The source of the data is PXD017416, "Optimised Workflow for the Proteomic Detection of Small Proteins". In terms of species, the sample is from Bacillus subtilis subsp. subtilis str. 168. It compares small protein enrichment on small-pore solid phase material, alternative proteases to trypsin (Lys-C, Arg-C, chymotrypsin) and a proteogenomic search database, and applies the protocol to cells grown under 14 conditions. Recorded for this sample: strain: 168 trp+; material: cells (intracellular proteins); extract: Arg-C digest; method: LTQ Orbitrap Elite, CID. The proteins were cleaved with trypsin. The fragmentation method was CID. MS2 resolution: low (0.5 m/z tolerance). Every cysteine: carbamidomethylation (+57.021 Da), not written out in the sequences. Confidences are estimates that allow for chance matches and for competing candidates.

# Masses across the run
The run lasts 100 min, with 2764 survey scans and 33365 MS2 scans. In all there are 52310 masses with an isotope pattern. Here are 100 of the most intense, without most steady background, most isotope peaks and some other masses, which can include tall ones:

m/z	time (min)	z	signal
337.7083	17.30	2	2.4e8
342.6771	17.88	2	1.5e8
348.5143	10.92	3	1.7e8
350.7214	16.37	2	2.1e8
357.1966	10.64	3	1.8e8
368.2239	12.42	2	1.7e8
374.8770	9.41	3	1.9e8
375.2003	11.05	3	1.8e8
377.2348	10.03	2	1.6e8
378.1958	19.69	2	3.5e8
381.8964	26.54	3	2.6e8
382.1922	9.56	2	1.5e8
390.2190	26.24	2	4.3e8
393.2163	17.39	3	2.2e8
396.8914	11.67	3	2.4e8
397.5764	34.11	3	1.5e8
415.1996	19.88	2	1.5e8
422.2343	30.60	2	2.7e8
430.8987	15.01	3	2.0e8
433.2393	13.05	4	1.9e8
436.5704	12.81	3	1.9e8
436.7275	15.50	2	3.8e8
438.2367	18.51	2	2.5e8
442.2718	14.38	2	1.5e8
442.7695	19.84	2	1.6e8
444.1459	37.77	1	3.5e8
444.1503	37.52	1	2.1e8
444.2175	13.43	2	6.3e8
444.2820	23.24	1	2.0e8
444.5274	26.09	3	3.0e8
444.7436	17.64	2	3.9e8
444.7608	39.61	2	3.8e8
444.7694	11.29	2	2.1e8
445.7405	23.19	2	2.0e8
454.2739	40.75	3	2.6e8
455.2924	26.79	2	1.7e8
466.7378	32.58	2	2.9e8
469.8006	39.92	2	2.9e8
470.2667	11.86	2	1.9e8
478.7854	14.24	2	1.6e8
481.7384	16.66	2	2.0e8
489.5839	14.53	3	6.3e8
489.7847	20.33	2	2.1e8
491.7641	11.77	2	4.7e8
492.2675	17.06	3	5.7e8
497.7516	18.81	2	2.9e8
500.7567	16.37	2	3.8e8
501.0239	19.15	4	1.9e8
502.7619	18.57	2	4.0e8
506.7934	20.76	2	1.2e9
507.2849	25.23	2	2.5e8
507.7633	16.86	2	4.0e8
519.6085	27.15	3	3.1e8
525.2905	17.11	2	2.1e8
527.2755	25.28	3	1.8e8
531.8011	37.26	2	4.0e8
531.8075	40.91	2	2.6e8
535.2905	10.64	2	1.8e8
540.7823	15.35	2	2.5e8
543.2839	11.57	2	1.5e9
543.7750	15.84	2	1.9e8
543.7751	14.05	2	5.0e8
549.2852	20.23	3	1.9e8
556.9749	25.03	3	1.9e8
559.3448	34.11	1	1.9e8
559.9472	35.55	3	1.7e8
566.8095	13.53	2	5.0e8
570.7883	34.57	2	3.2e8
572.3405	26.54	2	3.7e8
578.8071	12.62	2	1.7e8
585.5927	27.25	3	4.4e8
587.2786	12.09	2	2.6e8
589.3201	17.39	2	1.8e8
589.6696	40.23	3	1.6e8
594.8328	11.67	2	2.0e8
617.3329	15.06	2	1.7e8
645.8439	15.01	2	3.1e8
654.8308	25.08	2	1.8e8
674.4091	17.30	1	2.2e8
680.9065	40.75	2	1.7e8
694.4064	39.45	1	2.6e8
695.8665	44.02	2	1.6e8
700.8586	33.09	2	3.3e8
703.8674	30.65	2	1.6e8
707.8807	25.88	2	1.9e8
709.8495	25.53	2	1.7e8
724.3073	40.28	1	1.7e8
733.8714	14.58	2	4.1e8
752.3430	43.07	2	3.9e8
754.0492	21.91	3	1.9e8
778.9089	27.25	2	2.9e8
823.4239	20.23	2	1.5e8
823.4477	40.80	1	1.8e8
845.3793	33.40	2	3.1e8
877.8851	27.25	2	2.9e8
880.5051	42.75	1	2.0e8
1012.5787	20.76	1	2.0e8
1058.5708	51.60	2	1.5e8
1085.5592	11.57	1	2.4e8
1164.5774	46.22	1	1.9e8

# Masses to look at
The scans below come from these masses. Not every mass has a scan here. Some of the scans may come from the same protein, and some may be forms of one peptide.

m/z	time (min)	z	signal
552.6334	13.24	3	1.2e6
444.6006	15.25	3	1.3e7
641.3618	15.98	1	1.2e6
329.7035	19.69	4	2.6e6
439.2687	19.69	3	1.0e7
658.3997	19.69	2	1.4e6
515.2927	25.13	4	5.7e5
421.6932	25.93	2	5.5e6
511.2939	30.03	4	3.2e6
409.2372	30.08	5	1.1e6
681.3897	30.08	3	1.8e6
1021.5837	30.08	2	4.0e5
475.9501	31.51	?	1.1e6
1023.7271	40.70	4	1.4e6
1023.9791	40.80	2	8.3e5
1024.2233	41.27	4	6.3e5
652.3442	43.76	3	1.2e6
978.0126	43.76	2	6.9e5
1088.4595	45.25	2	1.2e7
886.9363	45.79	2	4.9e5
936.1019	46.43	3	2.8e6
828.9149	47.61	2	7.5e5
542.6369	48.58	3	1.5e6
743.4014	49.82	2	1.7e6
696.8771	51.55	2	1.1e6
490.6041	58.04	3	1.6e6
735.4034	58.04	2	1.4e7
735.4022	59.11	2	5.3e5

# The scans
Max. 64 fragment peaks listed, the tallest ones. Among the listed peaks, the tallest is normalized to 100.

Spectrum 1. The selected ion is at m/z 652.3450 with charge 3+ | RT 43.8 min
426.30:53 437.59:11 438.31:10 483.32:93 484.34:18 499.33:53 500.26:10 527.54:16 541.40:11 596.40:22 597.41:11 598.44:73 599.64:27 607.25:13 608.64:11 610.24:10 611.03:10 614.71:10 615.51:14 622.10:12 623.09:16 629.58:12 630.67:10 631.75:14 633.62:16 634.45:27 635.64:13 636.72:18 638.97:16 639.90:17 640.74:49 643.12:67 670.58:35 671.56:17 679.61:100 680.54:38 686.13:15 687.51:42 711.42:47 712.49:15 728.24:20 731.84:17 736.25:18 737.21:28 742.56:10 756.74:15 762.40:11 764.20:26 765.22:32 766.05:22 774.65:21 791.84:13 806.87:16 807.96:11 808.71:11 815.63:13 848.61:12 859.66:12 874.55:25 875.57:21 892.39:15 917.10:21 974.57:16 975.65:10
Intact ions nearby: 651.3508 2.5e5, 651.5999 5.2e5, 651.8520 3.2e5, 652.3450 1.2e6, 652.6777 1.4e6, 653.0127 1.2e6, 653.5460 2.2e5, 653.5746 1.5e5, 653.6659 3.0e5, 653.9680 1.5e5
Peak labels: 426.30 y4, 483.32 y5, 596.40 y6, 711.42 y7, 874.55 y8, 679.61 y13 2+, 598.44 b5, 541.40 b10 2+, 623.09 b11 2+, 737.21 b13 2+, 765.22 b14 2+, 484.34 y5 M+1, 597.41 y6 M+1, 712.49 y7 M+1
Leading candidate: VKAWIPIDGTYDLGPGPR (prob. 0.99)
Protein: Succinate dehydrogenase iron-sulfur subunit (sdhB, P08066)

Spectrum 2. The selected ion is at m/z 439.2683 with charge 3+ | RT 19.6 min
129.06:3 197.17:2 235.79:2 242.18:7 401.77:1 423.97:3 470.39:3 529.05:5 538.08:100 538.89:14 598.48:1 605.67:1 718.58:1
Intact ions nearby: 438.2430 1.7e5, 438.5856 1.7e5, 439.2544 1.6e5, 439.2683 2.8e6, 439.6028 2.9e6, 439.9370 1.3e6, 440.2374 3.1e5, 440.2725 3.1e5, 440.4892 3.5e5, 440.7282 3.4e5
Peak labels: 718.58 y6, 538.08 y9 2+, 242.18 b2, 598.48 b5, 529.05 y9-H2O 2+
Leading candidate: LKPMKTFPVVR (prob. 0.90)
Protein: Succinate dehydrogenase iron-sulfur subunit (sdhB, P08066)

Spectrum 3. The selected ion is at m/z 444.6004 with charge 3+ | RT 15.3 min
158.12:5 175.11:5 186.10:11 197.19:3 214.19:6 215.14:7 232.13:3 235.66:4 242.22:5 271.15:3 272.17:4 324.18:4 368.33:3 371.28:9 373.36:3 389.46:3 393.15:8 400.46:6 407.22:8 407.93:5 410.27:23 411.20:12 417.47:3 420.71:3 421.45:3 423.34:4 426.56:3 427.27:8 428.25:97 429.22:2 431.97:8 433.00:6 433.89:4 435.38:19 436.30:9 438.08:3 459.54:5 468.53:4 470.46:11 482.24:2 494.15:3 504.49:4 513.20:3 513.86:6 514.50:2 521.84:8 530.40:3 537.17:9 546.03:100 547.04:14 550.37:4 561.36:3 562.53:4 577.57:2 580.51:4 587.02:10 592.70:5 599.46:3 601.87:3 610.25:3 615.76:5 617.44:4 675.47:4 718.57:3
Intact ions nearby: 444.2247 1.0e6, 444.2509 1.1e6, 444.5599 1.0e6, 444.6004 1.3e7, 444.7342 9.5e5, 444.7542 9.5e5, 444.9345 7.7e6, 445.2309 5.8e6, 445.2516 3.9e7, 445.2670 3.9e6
Compared with scan 2, the neutral mass is about 16.00 Da heavier. Recurring here: that scan's b2 and y6. Shifted by that mass, divided by the ion's charge: that scan's y9 2+ to 546.03.
Peak labels: 175.11 y1, 373.36 y3, 470.46 y4, 617.44 y5, 718.57 y6, 546.03 y9 2+, 242.22 b2, 431.97 b7 2+
Leading candidate: LKPM(ox)KTFPVVR (prob. 0.99)
Protein: Succinate dehydrogenase iron-sulfur subunit (sdhB, P08066)

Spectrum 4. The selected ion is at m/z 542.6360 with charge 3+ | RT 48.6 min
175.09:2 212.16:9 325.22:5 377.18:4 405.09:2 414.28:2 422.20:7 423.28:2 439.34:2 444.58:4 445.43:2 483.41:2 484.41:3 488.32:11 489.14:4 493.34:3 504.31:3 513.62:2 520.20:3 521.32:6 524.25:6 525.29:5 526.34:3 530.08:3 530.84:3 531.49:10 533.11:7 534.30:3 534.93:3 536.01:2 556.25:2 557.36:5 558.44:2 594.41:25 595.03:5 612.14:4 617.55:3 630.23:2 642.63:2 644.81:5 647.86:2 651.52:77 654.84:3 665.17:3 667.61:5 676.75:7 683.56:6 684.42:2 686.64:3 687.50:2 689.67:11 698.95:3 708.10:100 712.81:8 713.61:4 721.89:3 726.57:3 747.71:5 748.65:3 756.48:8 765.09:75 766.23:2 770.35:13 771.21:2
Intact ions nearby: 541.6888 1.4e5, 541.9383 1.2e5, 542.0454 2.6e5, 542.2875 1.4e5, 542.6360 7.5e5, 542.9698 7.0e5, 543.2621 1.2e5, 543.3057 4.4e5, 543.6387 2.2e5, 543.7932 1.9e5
Peak labels: 175.09 y1, 488.32 y8 2+, 594.41 y10 2+, 708.10 y12 2+, 765.09 y13 2+, 212.16 b2, 325.22 b3, 439.34 b4, 651.52 b6 or y11 2+
Leading candidate: PNLNVISALMEIRR (prob. 0.99)
Protein: Succinate dehydrogenase iron-sulfur subunit (sdhB, P08066)

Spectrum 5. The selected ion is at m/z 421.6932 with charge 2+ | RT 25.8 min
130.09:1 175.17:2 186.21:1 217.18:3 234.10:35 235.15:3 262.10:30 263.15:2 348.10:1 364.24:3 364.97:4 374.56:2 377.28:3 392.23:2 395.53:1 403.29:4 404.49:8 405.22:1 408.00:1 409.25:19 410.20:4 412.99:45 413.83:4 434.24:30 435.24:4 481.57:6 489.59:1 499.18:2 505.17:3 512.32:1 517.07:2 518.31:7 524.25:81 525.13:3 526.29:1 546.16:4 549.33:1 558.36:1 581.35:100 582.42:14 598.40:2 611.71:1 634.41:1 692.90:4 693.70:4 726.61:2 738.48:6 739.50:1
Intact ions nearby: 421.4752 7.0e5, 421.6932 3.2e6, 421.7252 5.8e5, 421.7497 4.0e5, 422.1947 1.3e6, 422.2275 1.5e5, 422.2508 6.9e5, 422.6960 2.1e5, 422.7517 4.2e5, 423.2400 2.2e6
Peak labels: 175.17 y1, 377.28 y3, 434.24 y4, 581.35 y5, 262.10 b2, 409.25 b3, 234.10 a2, 412.99 parent-H2O 2+, 410.20 b3 M+1, 435.24 y4 M+1, 582.42 y5 M+1
Leading candidate: NFFGSDR (prob. 0.65)
Protein: Succinate dehydrogenase iron-sulfur subunit (sdhB, P08066), if the peptide is right

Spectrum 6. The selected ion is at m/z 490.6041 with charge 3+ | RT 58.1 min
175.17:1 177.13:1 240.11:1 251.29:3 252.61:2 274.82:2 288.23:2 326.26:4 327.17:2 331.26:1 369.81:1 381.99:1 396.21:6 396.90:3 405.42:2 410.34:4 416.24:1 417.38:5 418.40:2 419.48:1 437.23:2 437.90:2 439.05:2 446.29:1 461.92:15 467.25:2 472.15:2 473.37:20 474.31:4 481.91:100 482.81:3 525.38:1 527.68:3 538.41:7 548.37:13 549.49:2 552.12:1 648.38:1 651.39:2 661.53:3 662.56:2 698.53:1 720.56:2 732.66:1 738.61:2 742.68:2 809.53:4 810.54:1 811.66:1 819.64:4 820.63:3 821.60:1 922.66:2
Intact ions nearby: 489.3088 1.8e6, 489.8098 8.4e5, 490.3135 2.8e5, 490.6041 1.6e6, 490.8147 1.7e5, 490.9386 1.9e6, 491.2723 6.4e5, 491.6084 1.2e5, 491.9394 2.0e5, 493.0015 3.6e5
Peak labels: 417.38 y3, 548.37 y4, 661.53 y5, 819.64 y7, 410.34 y7 2+, 538.41 b5, 651.39 b6, 326.26 b6 2+, 809.53 b8, 405.42 b8 2+, 922.66 b9, 461.92 b9 2+, 527.68 b10 2+, 418.40 y3 M+1, 549.49 y4 M+1, 662.56 y5 M+1, 810.54 b8 M+1, 820.63 y7 M+1
Leading candidate: PNLNVISALMEIR (prob. 0.99)
Protein: Succinate dehydrogenase iron-sulfur subunit (sdhB, P08066)

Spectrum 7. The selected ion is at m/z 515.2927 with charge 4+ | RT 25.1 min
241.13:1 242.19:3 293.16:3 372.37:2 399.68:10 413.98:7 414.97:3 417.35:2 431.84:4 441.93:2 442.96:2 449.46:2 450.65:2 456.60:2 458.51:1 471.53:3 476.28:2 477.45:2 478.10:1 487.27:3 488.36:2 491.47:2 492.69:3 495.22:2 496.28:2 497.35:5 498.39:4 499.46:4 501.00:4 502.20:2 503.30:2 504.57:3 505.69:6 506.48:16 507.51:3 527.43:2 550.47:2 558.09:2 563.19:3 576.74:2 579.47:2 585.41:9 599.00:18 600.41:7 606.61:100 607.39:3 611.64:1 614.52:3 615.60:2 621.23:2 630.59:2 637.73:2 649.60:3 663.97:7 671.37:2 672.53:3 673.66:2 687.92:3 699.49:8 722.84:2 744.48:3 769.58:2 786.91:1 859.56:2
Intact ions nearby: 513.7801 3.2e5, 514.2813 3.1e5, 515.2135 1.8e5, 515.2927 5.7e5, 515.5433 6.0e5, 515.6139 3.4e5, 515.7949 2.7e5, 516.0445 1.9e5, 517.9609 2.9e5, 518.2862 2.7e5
Peak labels: 501.00 y8 2+, 599.00 y10 2+, 399.68 y10 3+, 672.53 y11 2+, 606.61 y15 3+, 242.19 b2, 614.52 b5, 579.47 b10 2+
Leading candidate: LKPM(ox)KTFPVVRDLQVDR (prob. 0.99)
Protein: Succinate dehydrogenase iron-sulfur subunit (sdhB, P08066)

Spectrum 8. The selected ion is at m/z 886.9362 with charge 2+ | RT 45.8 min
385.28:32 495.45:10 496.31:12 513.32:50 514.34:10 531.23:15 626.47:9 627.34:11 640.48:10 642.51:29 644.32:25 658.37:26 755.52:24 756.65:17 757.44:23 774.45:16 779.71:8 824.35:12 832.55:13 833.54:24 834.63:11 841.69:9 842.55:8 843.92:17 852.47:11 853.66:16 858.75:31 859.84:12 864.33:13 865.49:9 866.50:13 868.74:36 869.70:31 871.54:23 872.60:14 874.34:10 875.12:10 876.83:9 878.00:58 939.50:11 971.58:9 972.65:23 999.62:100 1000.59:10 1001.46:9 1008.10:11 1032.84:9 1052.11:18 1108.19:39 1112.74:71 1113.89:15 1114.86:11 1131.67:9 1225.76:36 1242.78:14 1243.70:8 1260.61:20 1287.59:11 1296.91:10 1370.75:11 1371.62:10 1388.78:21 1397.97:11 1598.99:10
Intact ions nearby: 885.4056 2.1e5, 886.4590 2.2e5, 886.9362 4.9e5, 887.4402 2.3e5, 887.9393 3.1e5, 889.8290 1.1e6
Peak labels: 385.28 y3, 513.32 y4, 642.51 y5, 755.52 y6, 999.62 y8, 1112.74 y9, 1225.76 y10, 1296.91 y11, 1397.97 y12, 779.71 y13 2+, 774.45 b7, 1131.67 b10, 1260.61 b11, 1388.78 b12, 1598.99 b14, 495.45 y4-H2O, 496.31 y4-NH3, 866.50 y7-H2O, 531.23 b5-NH3, 644.32 b6-NH3, 757.44 b7-NH3, 871.54 b8-H2O, 1370.75 b12-H2O, 878.00 parent-H2O 2+, 514.34 y4 M+1, 872.60 b8-H2O M+1, 1000.59 y8 M+1, 1113.89 y9 M+1, 1371.62 b12-H2O M+1
Leading candidate: QSCTALIDQ(deam)LEQPIR (prob. 0.95)
Protein: Succinate dehydrogenase iron-sulfur subunit (sdhB, P08066)

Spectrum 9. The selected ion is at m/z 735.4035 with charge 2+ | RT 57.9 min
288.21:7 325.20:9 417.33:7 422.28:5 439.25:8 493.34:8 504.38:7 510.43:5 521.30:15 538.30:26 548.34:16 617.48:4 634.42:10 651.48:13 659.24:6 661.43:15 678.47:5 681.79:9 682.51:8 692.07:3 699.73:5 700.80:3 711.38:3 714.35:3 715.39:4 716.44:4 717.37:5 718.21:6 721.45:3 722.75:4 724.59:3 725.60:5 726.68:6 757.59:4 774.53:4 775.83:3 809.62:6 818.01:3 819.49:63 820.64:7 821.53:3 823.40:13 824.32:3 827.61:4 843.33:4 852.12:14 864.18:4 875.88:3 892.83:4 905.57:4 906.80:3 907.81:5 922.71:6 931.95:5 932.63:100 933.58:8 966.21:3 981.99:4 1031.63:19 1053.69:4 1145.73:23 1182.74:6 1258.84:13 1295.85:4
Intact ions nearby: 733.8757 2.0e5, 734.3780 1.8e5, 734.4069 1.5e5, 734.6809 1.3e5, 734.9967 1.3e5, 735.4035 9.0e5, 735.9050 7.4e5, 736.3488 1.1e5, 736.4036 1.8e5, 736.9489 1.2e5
The same neutral mass as scan 6, in a different charge state and at about the same time. The peaks in common include scan 6's b5, b6, b8, b9, y3, y4, y5 and y7.
Peak labels: 288.21 y2, 417.33 y3, 548.34 y4, 661.43 y5, 819.49 y7, 932.63 y8, 1031.63 y9, 1145.73 y10, 1258.84 y11, 325.20 b3, 439.25 b4, 538.30 b5, 651.48 b6, 809.62 b8, 922.71 b9, 1053.69 b10, 1182.74 b11, 1295.85 b12, 715.39 y6-NH3, 422.28 b4-NH3, 521.30 b5-NH3, 634.42 b6-NH3, 721.45 b7-NH3, 905.57 b9-NH3, 510.43 a5, 820.64 y7 M+1, 933.58 y8 M+1
Leading candidate: PNLNVISALMEIR (prob. 0.98)
Protein: Succinate dehydrogenase iron-sulfur subunit (sdhB, P08066)

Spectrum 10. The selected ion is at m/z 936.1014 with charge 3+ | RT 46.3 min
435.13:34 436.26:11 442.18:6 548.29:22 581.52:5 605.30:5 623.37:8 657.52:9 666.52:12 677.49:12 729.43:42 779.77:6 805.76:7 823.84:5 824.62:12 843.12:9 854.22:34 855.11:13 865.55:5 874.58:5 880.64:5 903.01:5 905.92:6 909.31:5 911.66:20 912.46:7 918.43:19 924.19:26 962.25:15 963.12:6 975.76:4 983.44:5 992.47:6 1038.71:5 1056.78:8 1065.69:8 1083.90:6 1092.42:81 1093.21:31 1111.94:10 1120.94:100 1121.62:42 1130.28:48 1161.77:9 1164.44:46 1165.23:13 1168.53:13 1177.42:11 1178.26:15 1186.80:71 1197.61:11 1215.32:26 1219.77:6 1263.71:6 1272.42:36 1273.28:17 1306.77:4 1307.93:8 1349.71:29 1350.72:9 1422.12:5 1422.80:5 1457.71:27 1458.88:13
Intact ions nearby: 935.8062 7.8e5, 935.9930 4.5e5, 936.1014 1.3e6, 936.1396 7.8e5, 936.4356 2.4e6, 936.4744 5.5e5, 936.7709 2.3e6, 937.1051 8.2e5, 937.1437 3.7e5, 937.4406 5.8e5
Peak labels: 435.13 y3, 548.29 y4, 677.49 y5, 824.62 y6, 1197.61 y9, 1457.71 y11, 729.43 y11 2+, 779.77 y12 2+, 874.58 b7, 975.76 b8, 1161.77 b10, 581.52 b10 2+, 1349.71 b12, 1065.69 b18 2+, 1130.28 b19 2+, 1186.80 b20 2+, 666.52 b12-H2O 2+, 918.43 b16-H2O 2+, 1056.78 b18-H2O 2+, 1120.94 b19-H2O 2+, 436.26 y3 M+1, 1350.72 b12 M+1, 1458.88 y11 M+1
Leading candidate: FIITRQDTADSTPYDEEFEIPYR (prob. 0.99)
Protein: Succinate dehydrogenase iron-sulfur subunit (sdhB, P08066)

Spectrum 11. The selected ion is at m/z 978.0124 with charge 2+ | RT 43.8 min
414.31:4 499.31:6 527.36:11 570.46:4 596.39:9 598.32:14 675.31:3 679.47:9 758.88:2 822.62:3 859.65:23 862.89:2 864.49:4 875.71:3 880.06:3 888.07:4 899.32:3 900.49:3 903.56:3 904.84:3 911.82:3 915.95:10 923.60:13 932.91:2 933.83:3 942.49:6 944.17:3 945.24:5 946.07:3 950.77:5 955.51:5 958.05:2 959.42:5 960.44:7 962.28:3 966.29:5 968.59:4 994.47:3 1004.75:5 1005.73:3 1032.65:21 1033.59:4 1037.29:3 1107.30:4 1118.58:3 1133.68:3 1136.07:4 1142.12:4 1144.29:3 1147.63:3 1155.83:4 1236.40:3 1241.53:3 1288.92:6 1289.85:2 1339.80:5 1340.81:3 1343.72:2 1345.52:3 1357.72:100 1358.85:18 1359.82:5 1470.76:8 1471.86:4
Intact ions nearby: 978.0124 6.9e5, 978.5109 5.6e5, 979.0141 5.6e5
The same neutral mass as scan 1, in a different charge state and at about the same time. Recurring here: scan 1's b5, y6 and y13 2+.
Peak labels: 596.39 y6, 1032.65 y10, 1147.63 y11, 1357.72 y13, 679.47 y13 2+, 1470.76 y14, 864.49 y16 2+, 598.32 b5, 923.60 b8, 1339.80 y13-H2O, 570.46 a5, 1033.59 y10 M+1, 1340.81 y13-H2O M+1, 1358.85 y13 M+1, 1471.86 y14 M+1
Leading candidate: VKAWIPIDGTYDLGPGPR (prob. 0.90)
Protein: Succinate dehydrogenase iron-sulfur subunit (sdhB, P08066)

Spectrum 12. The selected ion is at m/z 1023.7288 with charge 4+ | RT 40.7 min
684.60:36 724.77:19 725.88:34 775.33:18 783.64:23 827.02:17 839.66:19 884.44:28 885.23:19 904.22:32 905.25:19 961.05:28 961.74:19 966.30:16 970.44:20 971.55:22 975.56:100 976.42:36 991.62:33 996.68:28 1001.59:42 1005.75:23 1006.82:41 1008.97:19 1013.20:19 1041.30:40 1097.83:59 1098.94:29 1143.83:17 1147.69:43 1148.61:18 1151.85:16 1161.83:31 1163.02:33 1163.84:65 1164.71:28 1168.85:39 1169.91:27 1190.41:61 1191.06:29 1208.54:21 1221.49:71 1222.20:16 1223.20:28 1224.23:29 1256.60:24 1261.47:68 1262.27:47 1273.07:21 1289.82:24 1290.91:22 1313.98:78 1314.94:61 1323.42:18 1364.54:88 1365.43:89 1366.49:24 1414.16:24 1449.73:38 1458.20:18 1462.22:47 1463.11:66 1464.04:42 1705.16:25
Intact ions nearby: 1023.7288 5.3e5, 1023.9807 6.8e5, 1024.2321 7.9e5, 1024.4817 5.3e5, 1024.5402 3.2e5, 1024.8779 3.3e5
Peak labels: 684.60 y6, 783.64 y7, 1001.59 y9, 1161.83 y10, 1289.82 y12, 1449.73 y13, 1097.83 y19 2+, 1163.02 y20 2+, 1313.98 y22 2+, 1364.54 y23 2+, 1462.22 y25 2+, 1008.97 y26 3+, 1223.20 y32 3+, 1261.47 y33 3+, 827.02 b15 2+, 884.44 b16 2+, 1006.82 b18 2+, 1143.83 b20 2+, 1208.54 b21 2+, 1273.07 b22 2+, 1705.16 b30 2+, 839.66 b8 or y15 2+, 1290.91 y12 M+1
Leading candidate: NPVN(deam)VKGEKTTPVTWDMNCLEEVCGACSMVINGKPR (prob. 0.35); or N(deam)PVNVKGEKTTPVTWDMNCLEEVCGACSMVINGKPR (prob. 0.30); or NPVNVKGEKTTPVTWDMN(deam)CLEEVCGACSMVINGKPR (prob. 0.10)
The fragments leave the site open.
Protein: Succinate dehydrogenase iron-sulfur subunit (sdhB, P08066), if the peptide is right

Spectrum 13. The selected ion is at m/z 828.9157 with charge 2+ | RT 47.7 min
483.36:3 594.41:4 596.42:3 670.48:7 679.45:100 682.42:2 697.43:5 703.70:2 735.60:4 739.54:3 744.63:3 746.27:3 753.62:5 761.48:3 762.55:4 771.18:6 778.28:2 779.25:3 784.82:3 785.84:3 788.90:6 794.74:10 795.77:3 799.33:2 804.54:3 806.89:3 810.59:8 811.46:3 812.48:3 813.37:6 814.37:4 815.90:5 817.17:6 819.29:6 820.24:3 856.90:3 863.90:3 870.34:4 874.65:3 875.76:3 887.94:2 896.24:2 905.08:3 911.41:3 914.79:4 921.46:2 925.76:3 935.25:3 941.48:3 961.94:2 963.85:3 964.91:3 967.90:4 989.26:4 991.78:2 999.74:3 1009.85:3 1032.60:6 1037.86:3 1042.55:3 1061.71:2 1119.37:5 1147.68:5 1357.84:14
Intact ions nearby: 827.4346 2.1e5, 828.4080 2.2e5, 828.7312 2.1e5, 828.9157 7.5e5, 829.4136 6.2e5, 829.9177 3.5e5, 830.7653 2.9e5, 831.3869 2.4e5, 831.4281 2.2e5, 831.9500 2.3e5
Against scan 11, this peptide measures about 298.19 Da lighter. Recurring here: that scan's y6, y10, y11, y13 and y13 2+.
Peak labels: 483.36 y5, 596.42 y6, 874.65 y8, 1032.60 y10, 1147.68 y11, 1357.84 y13, 679.45 y13 2+, 682.42 b6, 1061.71 b9
Leading candidate: WIPIDGTYDLGPGPR (prob. 0.99)
Protein: Succinate dehydrogenase iron-sulfur subunit (sdhB, P08066)

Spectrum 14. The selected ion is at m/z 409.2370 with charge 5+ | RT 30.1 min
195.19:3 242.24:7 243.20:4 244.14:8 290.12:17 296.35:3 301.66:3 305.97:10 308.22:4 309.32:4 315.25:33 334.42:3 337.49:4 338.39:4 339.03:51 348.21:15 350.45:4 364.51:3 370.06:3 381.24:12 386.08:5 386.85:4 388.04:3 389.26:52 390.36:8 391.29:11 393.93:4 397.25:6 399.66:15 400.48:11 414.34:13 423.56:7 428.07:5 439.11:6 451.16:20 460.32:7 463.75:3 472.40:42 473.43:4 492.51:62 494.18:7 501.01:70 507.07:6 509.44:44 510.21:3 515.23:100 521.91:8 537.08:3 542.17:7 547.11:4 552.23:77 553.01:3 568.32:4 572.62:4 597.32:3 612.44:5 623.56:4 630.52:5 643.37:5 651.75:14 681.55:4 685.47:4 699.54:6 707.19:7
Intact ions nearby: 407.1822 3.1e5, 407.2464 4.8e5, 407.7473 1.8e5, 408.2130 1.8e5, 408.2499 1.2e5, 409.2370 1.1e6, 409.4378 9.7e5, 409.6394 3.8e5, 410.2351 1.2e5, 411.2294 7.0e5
Against scan 7, this peptide measures about 15.99 Da lighter. The peaks in common include scan 7's b2, y8 2+ and y10 3+.
Peak labels: 290.12 y2, 389.26 y3, 451.16 y7 2+, 501.01 y8 2+, 399.66 y10 3+, 242.24 b2, 339.03 b3, 699.54 b6, 472.40 b8 2+, 315.25 b8 3+, 509.44 b13 3+, 552.23 b14 3+, 390.36 y3 M+1
Leading candidate: LKPMKTFPVVRDLQVDR (prob. 0.99)
Protein: Succinate dehydrogenase iron-sulfur subunit (sdhB, P08066)

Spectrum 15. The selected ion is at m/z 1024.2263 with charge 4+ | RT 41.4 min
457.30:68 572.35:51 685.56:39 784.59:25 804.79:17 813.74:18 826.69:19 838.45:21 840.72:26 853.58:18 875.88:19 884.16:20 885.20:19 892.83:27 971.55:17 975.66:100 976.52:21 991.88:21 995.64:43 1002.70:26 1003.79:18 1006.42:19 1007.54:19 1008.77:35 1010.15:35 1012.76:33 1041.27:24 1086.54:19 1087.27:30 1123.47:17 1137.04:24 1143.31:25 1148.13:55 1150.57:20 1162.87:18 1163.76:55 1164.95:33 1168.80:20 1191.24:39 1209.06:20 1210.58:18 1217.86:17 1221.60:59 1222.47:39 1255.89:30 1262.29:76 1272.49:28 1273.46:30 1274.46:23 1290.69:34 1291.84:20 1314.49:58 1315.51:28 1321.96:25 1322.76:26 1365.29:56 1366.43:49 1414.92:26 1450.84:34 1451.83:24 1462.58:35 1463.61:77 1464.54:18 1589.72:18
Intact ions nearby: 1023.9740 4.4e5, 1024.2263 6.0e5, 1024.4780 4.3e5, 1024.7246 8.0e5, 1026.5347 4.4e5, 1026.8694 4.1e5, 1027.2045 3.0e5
Peak labels: 457.30 y4, 572.35 y5, 685.56 y6, 784.59 y7, 1002.70 y9, 1290.69 y12, 1450.84 y13, 1041.27 y18 2+, 1163.76 y20 2+, 1314.49 y22 2+, 1462.58 y25 2+, 975.66 y25 3+, 838.45 b8, 826.69 b15 2+, 884.16 b16 2+, 1006.42 b18 2+, 1086.54 b19 2+, 1143.31 b20 2+, 1272.49 b22 2+, 1321.96 b23 2+, 1003.79 y9 M+1, 1291.84 y12 M+1, 1451.83 y13 M+1
Leading candidate: NPVNVKGEKTTPVTWDMNCLEEVCGACSMVIN(deam)GKPR as its M+2 isotope (prob. 0.90)
Protein: Succinate dehydrogenase iron-sulfur subunit (sdhB, P08066)

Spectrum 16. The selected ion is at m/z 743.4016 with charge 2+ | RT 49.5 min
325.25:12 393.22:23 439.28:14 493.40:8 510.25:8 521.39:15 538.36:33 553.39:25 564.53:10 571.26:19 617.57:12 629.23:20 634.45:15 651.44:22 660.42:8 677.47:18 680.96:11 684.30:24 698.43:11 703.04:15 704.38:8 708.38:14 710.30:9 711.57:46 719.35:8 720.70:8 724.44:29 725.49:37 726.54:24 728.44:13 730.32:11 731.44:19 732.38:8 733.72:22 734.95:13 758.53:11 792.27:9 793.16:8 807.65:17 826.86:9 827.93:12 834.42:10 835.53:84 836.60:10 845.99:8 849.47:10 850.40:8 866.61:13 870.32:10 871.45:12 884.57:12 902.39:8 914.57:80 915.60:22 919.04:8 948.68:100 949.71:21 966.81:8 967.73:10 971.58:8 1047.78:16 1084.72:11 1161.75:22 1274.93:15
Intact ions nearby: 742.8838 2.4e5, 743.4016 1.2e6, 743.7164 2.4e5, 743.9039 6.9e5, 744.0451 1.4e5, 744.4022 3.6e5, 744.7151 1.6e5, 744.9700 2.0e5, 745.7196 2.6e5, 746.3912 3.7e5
Against scan 9, the neutral mass is about 16.00 Da heavier. The peaks in common include that scan's b3, b4, b5 and b6. Moved by the same mass: that scan's y4 to 564.53, y5 to 677.47, y7 to 835.53, y8 to 948.68, y9 to 1047.78.
Peak labels: 564.53 y4, 677.47 y5, 835.53 y7, 948.68 y8, 1047.78 y9, 1161.75 y10, 1274.93 y11, 325.25 b3, 439.28 b4, 538.36 b5, 651.44 b6, 660.42 y5-NH3, 731.44 y6-NH3, 521.39 b5-NH3, 634.45 b6-NH3, 732.38 y6-NH3 M+1, 836.60 y7 M+1, 949.71 y8 M+1
Leading candidate: PNLNVISALM(ox)EIR (prob. 0.99)
Protein: Succinate dehydrogenase iron-sulfur subunit (sdhB, P08066)

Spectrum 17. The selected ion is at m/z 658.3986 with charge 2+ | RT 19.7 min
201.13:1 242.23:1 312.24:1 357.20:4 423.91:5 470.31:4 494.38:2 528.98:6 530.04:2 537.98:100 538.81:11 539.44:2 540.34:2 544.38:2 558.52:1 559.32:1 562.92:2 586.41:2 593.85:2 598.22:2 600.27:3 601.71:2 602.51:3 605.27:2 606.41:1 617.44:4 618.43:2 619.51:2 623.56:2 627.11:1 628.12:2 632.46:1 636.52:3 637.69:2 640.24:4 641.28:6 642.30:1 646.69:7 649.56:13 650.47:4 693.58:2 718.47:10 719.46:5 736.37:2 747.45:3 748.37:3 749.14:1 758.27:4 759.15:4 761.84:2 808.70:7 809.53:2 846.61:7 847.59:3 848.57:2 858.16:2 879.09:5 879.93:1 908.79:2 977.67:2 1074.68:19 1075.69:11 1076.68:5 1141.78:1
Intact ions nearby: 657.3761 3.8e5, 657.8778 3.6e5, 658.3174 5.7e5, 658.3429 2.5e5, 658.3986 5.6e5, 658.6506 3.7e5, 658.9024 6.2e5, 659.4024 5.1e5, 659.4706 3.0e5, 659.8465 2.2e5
Against scan 3, this peptide measures about 16.00 Da lighter. Shared peaks include that scan's y5 and y6. Shifted by that mass, divided by the ion's charge: scan 3's y9 2+ to 537.98.
Peak labels: 617.44 y5, 718.47 y6, 1074.68 y9, 537.98 y9 2+, 1141.78 b10, 649.56 parent-H2O 2+, 618.43 y5 M+1, 719.46 y6 M+1, 1075.69 y9 M+1
Leading candidate: LKPMKTFPVVR (prob. 0.99)
Protein: Succinate dehydrogenase iron-sulfur subunit (sdhB, P08066)

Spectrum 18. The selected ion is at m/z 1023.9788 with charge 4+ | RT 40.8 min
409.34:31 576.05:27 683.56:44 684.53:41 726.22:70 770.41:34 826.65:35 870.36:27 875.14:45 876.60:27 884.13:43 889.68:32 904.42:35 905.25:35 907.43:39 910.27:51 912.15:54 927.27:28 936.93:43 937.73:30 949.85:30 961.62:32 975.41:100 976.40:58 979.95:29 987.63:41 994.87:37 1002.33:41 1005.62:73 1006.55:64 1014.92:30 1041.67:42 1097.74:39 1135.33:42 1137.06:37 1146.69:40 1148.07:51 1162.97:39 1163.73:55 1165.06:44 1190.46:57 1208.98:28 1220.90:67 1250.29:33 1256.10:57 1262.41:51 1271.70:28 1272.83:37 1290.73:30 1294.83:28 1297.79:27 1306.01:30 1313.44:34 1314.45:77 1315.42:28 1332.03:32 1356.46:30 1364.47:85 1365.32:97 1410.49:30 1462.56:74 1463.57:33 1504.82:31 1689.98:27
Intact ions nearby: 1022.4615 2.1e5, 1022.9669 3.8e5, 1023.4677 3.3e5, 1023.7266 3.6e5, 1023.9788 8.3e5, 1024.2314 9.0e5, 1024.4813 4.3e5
Peak labels: 1002.33 y9, 1290.73 y12, 1163.73 y20 2+, 1220.90 y21 2+, 1314.45 y22 2+, 876.60 y22 3+, 1364.47 y23 2+, 910.27 y23 3+, 1462.56 y25 2+, 1190.46 y31 3+, 1294.83 y34 3+, 683.56 b13 2+, 1272.83 b22 2+, 1137.06 b30 3+
Leading candidate: NPVN(deam)VKGEKTTPVTWDMNCLEEVCGACSMVIN(deam)GKPR (prob. 0.30); or N(deam)PVNVKGEKTTPVTWDMNCLEEVCGACSMVIN(deam)GKPR (prob. 0.25); or NPVNVKGEKTTPVTWDMNCLEEVCGACSMVIN(deam)GKPR as its M+1 isotope (prob. 0.20)
Protein: Succinate dehydrogenase iron-sulfur subunit (sdhB, P08066), if the peptide is right

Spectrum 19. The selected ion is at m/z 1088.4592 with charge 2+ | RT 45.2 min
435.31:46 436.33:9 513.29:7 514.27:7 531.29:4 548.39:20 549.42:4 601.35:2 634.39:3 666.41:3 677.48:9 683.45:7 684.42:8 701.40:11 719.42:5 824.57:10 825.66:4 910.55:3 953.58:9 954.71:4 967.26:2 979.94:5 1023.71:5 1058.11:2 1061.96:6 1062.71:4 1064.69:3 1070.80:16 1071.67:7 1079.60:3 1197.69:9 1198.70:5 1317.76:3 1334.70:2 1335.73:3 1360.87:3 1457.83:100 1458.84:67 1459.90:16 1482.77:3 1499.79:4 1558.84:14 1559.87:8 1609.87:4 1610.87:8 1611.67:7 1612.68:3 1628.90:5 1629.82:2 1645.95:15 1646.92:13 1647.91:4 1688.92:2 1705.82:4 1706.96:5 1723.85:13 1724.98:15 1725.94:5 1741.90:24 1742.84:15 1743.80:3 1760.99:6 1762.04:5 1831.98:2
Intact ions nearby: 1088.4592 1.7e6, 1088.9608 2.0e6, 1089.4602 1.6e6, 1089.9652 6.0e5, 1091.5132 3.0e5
Compared with scan 10, the neutral mass is about 630.38 Da lighter. Shared peaks include that scan's y3, y4, y5, y6, y9 and y11. Moved by the same mass: that scan's b10 to 531.29 (b5 here), b12 to 719.42 (b7 here).
Peak labels: 435.31 y3, 548.39 y4, 677.48 y5, 824.57 y6, 953.58 y7, 1197.69 y9, 1360.87 y10, 1457.83 y11, 1558.84 y12, 1645.95 y13, 1760.99 y14, 1831.98 y15, 967.26 y16 2+, 531.29 b5, 719.42 b7, 1499.79 b13, 1741.90 b15, 1064.69 y8-H2O, 513.29 b5-H2O, 514.27 b5-NH3, 601.35 b6-NH3, 701.40 b7-H2O, 1334.70 b12-H2O, 1335.73 b12-NH3, 1482.77 b13-NH3, 1610.87 b14-H2O, 1723.85 b15-H2O, 1079.60 parent-H2O 2+, 436.33 y3 M+1, 549.42 y4 M+1, 825.66 y6 M+1, 954.71 y7 M+1, 1198.70 y9 M+1, 1458.84 y11 M+1, 1559.87 y12 M+1, 1646.92 y13 M+1, 1762.04 y14 M+1
Leading candidate: QDTADSTPYDEEFEIPYR (prob. 0.99)
Protein: Succinate dehydrogenase iron-sulfur subunit (sdhB, P08066)

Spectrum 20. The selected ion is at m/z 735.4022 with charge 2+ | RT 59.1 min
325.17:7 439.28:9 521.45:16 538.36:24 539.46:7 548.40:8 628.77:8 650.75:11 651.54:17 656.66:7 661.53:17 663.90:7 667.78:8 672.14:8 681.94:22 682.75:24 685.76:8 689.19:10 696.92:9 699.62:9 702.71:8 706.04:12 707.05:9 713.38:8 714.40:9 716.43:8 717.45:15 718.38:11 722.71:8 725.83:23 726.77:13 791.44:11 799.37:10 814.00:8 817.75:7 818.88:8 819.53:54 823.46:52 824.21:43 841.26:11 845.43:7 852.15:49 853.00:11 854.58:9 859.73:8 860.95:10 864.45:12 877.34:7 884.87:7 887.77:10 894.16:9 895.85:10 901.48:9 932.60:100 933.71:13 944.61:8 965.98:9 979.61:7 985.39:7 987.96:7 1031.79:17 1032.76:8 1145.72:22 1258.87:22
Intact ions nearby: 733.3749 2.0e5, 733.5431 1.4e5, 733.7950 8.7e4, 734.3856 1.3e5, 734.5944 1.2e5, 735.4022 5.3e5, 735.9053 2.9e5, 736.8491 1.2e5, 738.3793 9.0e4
The same neutral mass as scan 6, at another charge. Shared peaks include scan 6's b5, b6, y4, y5 and y7.
Peak labels: 548.40 y4, 661.53 y5, 819.53 y7, 932.60 y8, 1031.79 y9, 1145.72 y10, 1258.87 y11, 325.17 b3, 439.28 b4, 538.36 b5, 651.54 b6, 521.45 b5-NH3, 539.46 b5 M+1, 933.71 y8 M+1, 1032.76 y9 M+1
Leading candidate: PNLNVISALMEIR (prob. 0.99)
Protein: Succinate dehydrogenase iron-sulfur subunit (sdhB, P08066)

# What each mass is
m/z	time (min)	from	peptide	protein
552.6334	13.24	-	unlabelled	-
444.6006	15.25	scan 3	LKPM(ox)KTFPVVR	sdhB
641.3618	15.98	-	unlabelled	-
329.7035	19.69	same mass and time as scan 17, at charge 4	LKPMKTFPVVR	sdhB
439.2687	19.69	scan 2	LKPMKTFPVVR	sdhB
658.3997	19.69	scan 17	LKPMKTFPVVR	sdhB
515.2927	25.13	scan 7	LKPM(ox)KTFPVVRDLQVDR	sdhB
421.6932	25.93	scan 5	NFFGSDR (uncertain)	sdhB, if the peptide is right
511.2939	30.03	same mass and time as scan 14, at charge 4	LKPMKTFPVVRDLQVDR	sdhB
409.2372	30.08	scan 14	LKPMKTFPVVRDLQVDR	sdhB
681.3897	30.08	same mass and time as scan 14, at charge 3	LKPMKTFPVVRDLQVDR	sdhB
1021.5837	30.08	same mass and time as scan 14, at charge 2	LKPMKTFPVVRDLQVDR	sdhB
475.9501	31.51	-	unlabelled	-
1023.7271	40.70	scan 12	NPVN(deam)VKGEKTTPVTWDMNCLEEVCGACSMVINGKPR (only a guess)	sdhB, if the peptide is right
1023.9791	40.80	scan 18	NPVN(deam)VKGEKTTPVTWDMNCLEEVCGACSMVIN(deam)GKPR (only a guess)	sdhB, if the peptide is right
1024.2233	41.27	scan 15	NPVNVKGEKTTPVTWDMNCLEEVCGACSMVIN(deam)GKPR as its M+2 isotope	sdhB
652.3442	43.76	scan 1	VKAWIPIDGTYDLGPGPR	sdhB
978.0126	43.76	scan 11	VKAWIPIDGTYDLGPGPR	sdhB
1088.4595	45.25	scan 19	QDTADSTPYDEEFEIPYR	sdhB
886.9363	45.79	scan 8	QSCTALIDQ(deam)LEQPIR	sdhB
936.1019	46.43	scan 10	FIITRQDTADSTPYDEEFEIPYR	sdhB
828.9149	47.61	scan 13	WIPIDGTYDLGPGPR	sdhB
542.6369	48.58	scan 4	PNLNVISALMEIRR	sdhB
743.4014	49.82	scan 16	PNLNVISALM(ox)EIR	sdhB
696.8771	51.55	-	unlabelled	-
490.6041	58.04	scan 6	PNLNVISALMEIR	sdhB
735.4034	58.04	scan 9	PNLNVISALMEIR	sdhB
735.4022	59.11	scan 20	PNLNVISALMEIR	sdhB

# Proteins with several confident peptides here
- Scans 1, 2, 3, 4, 6, 7, 8, 9, 10, 11, 13, 14, 15, 16, 17, 19 and 20: 10 peptides of Succinate dehydrogenase iron-sulfur subunit (sdhB, P08066). These scans cover residues 9-113 and 123-140 of its 253 residues. Scans 5, 12 and 18 may belong here too.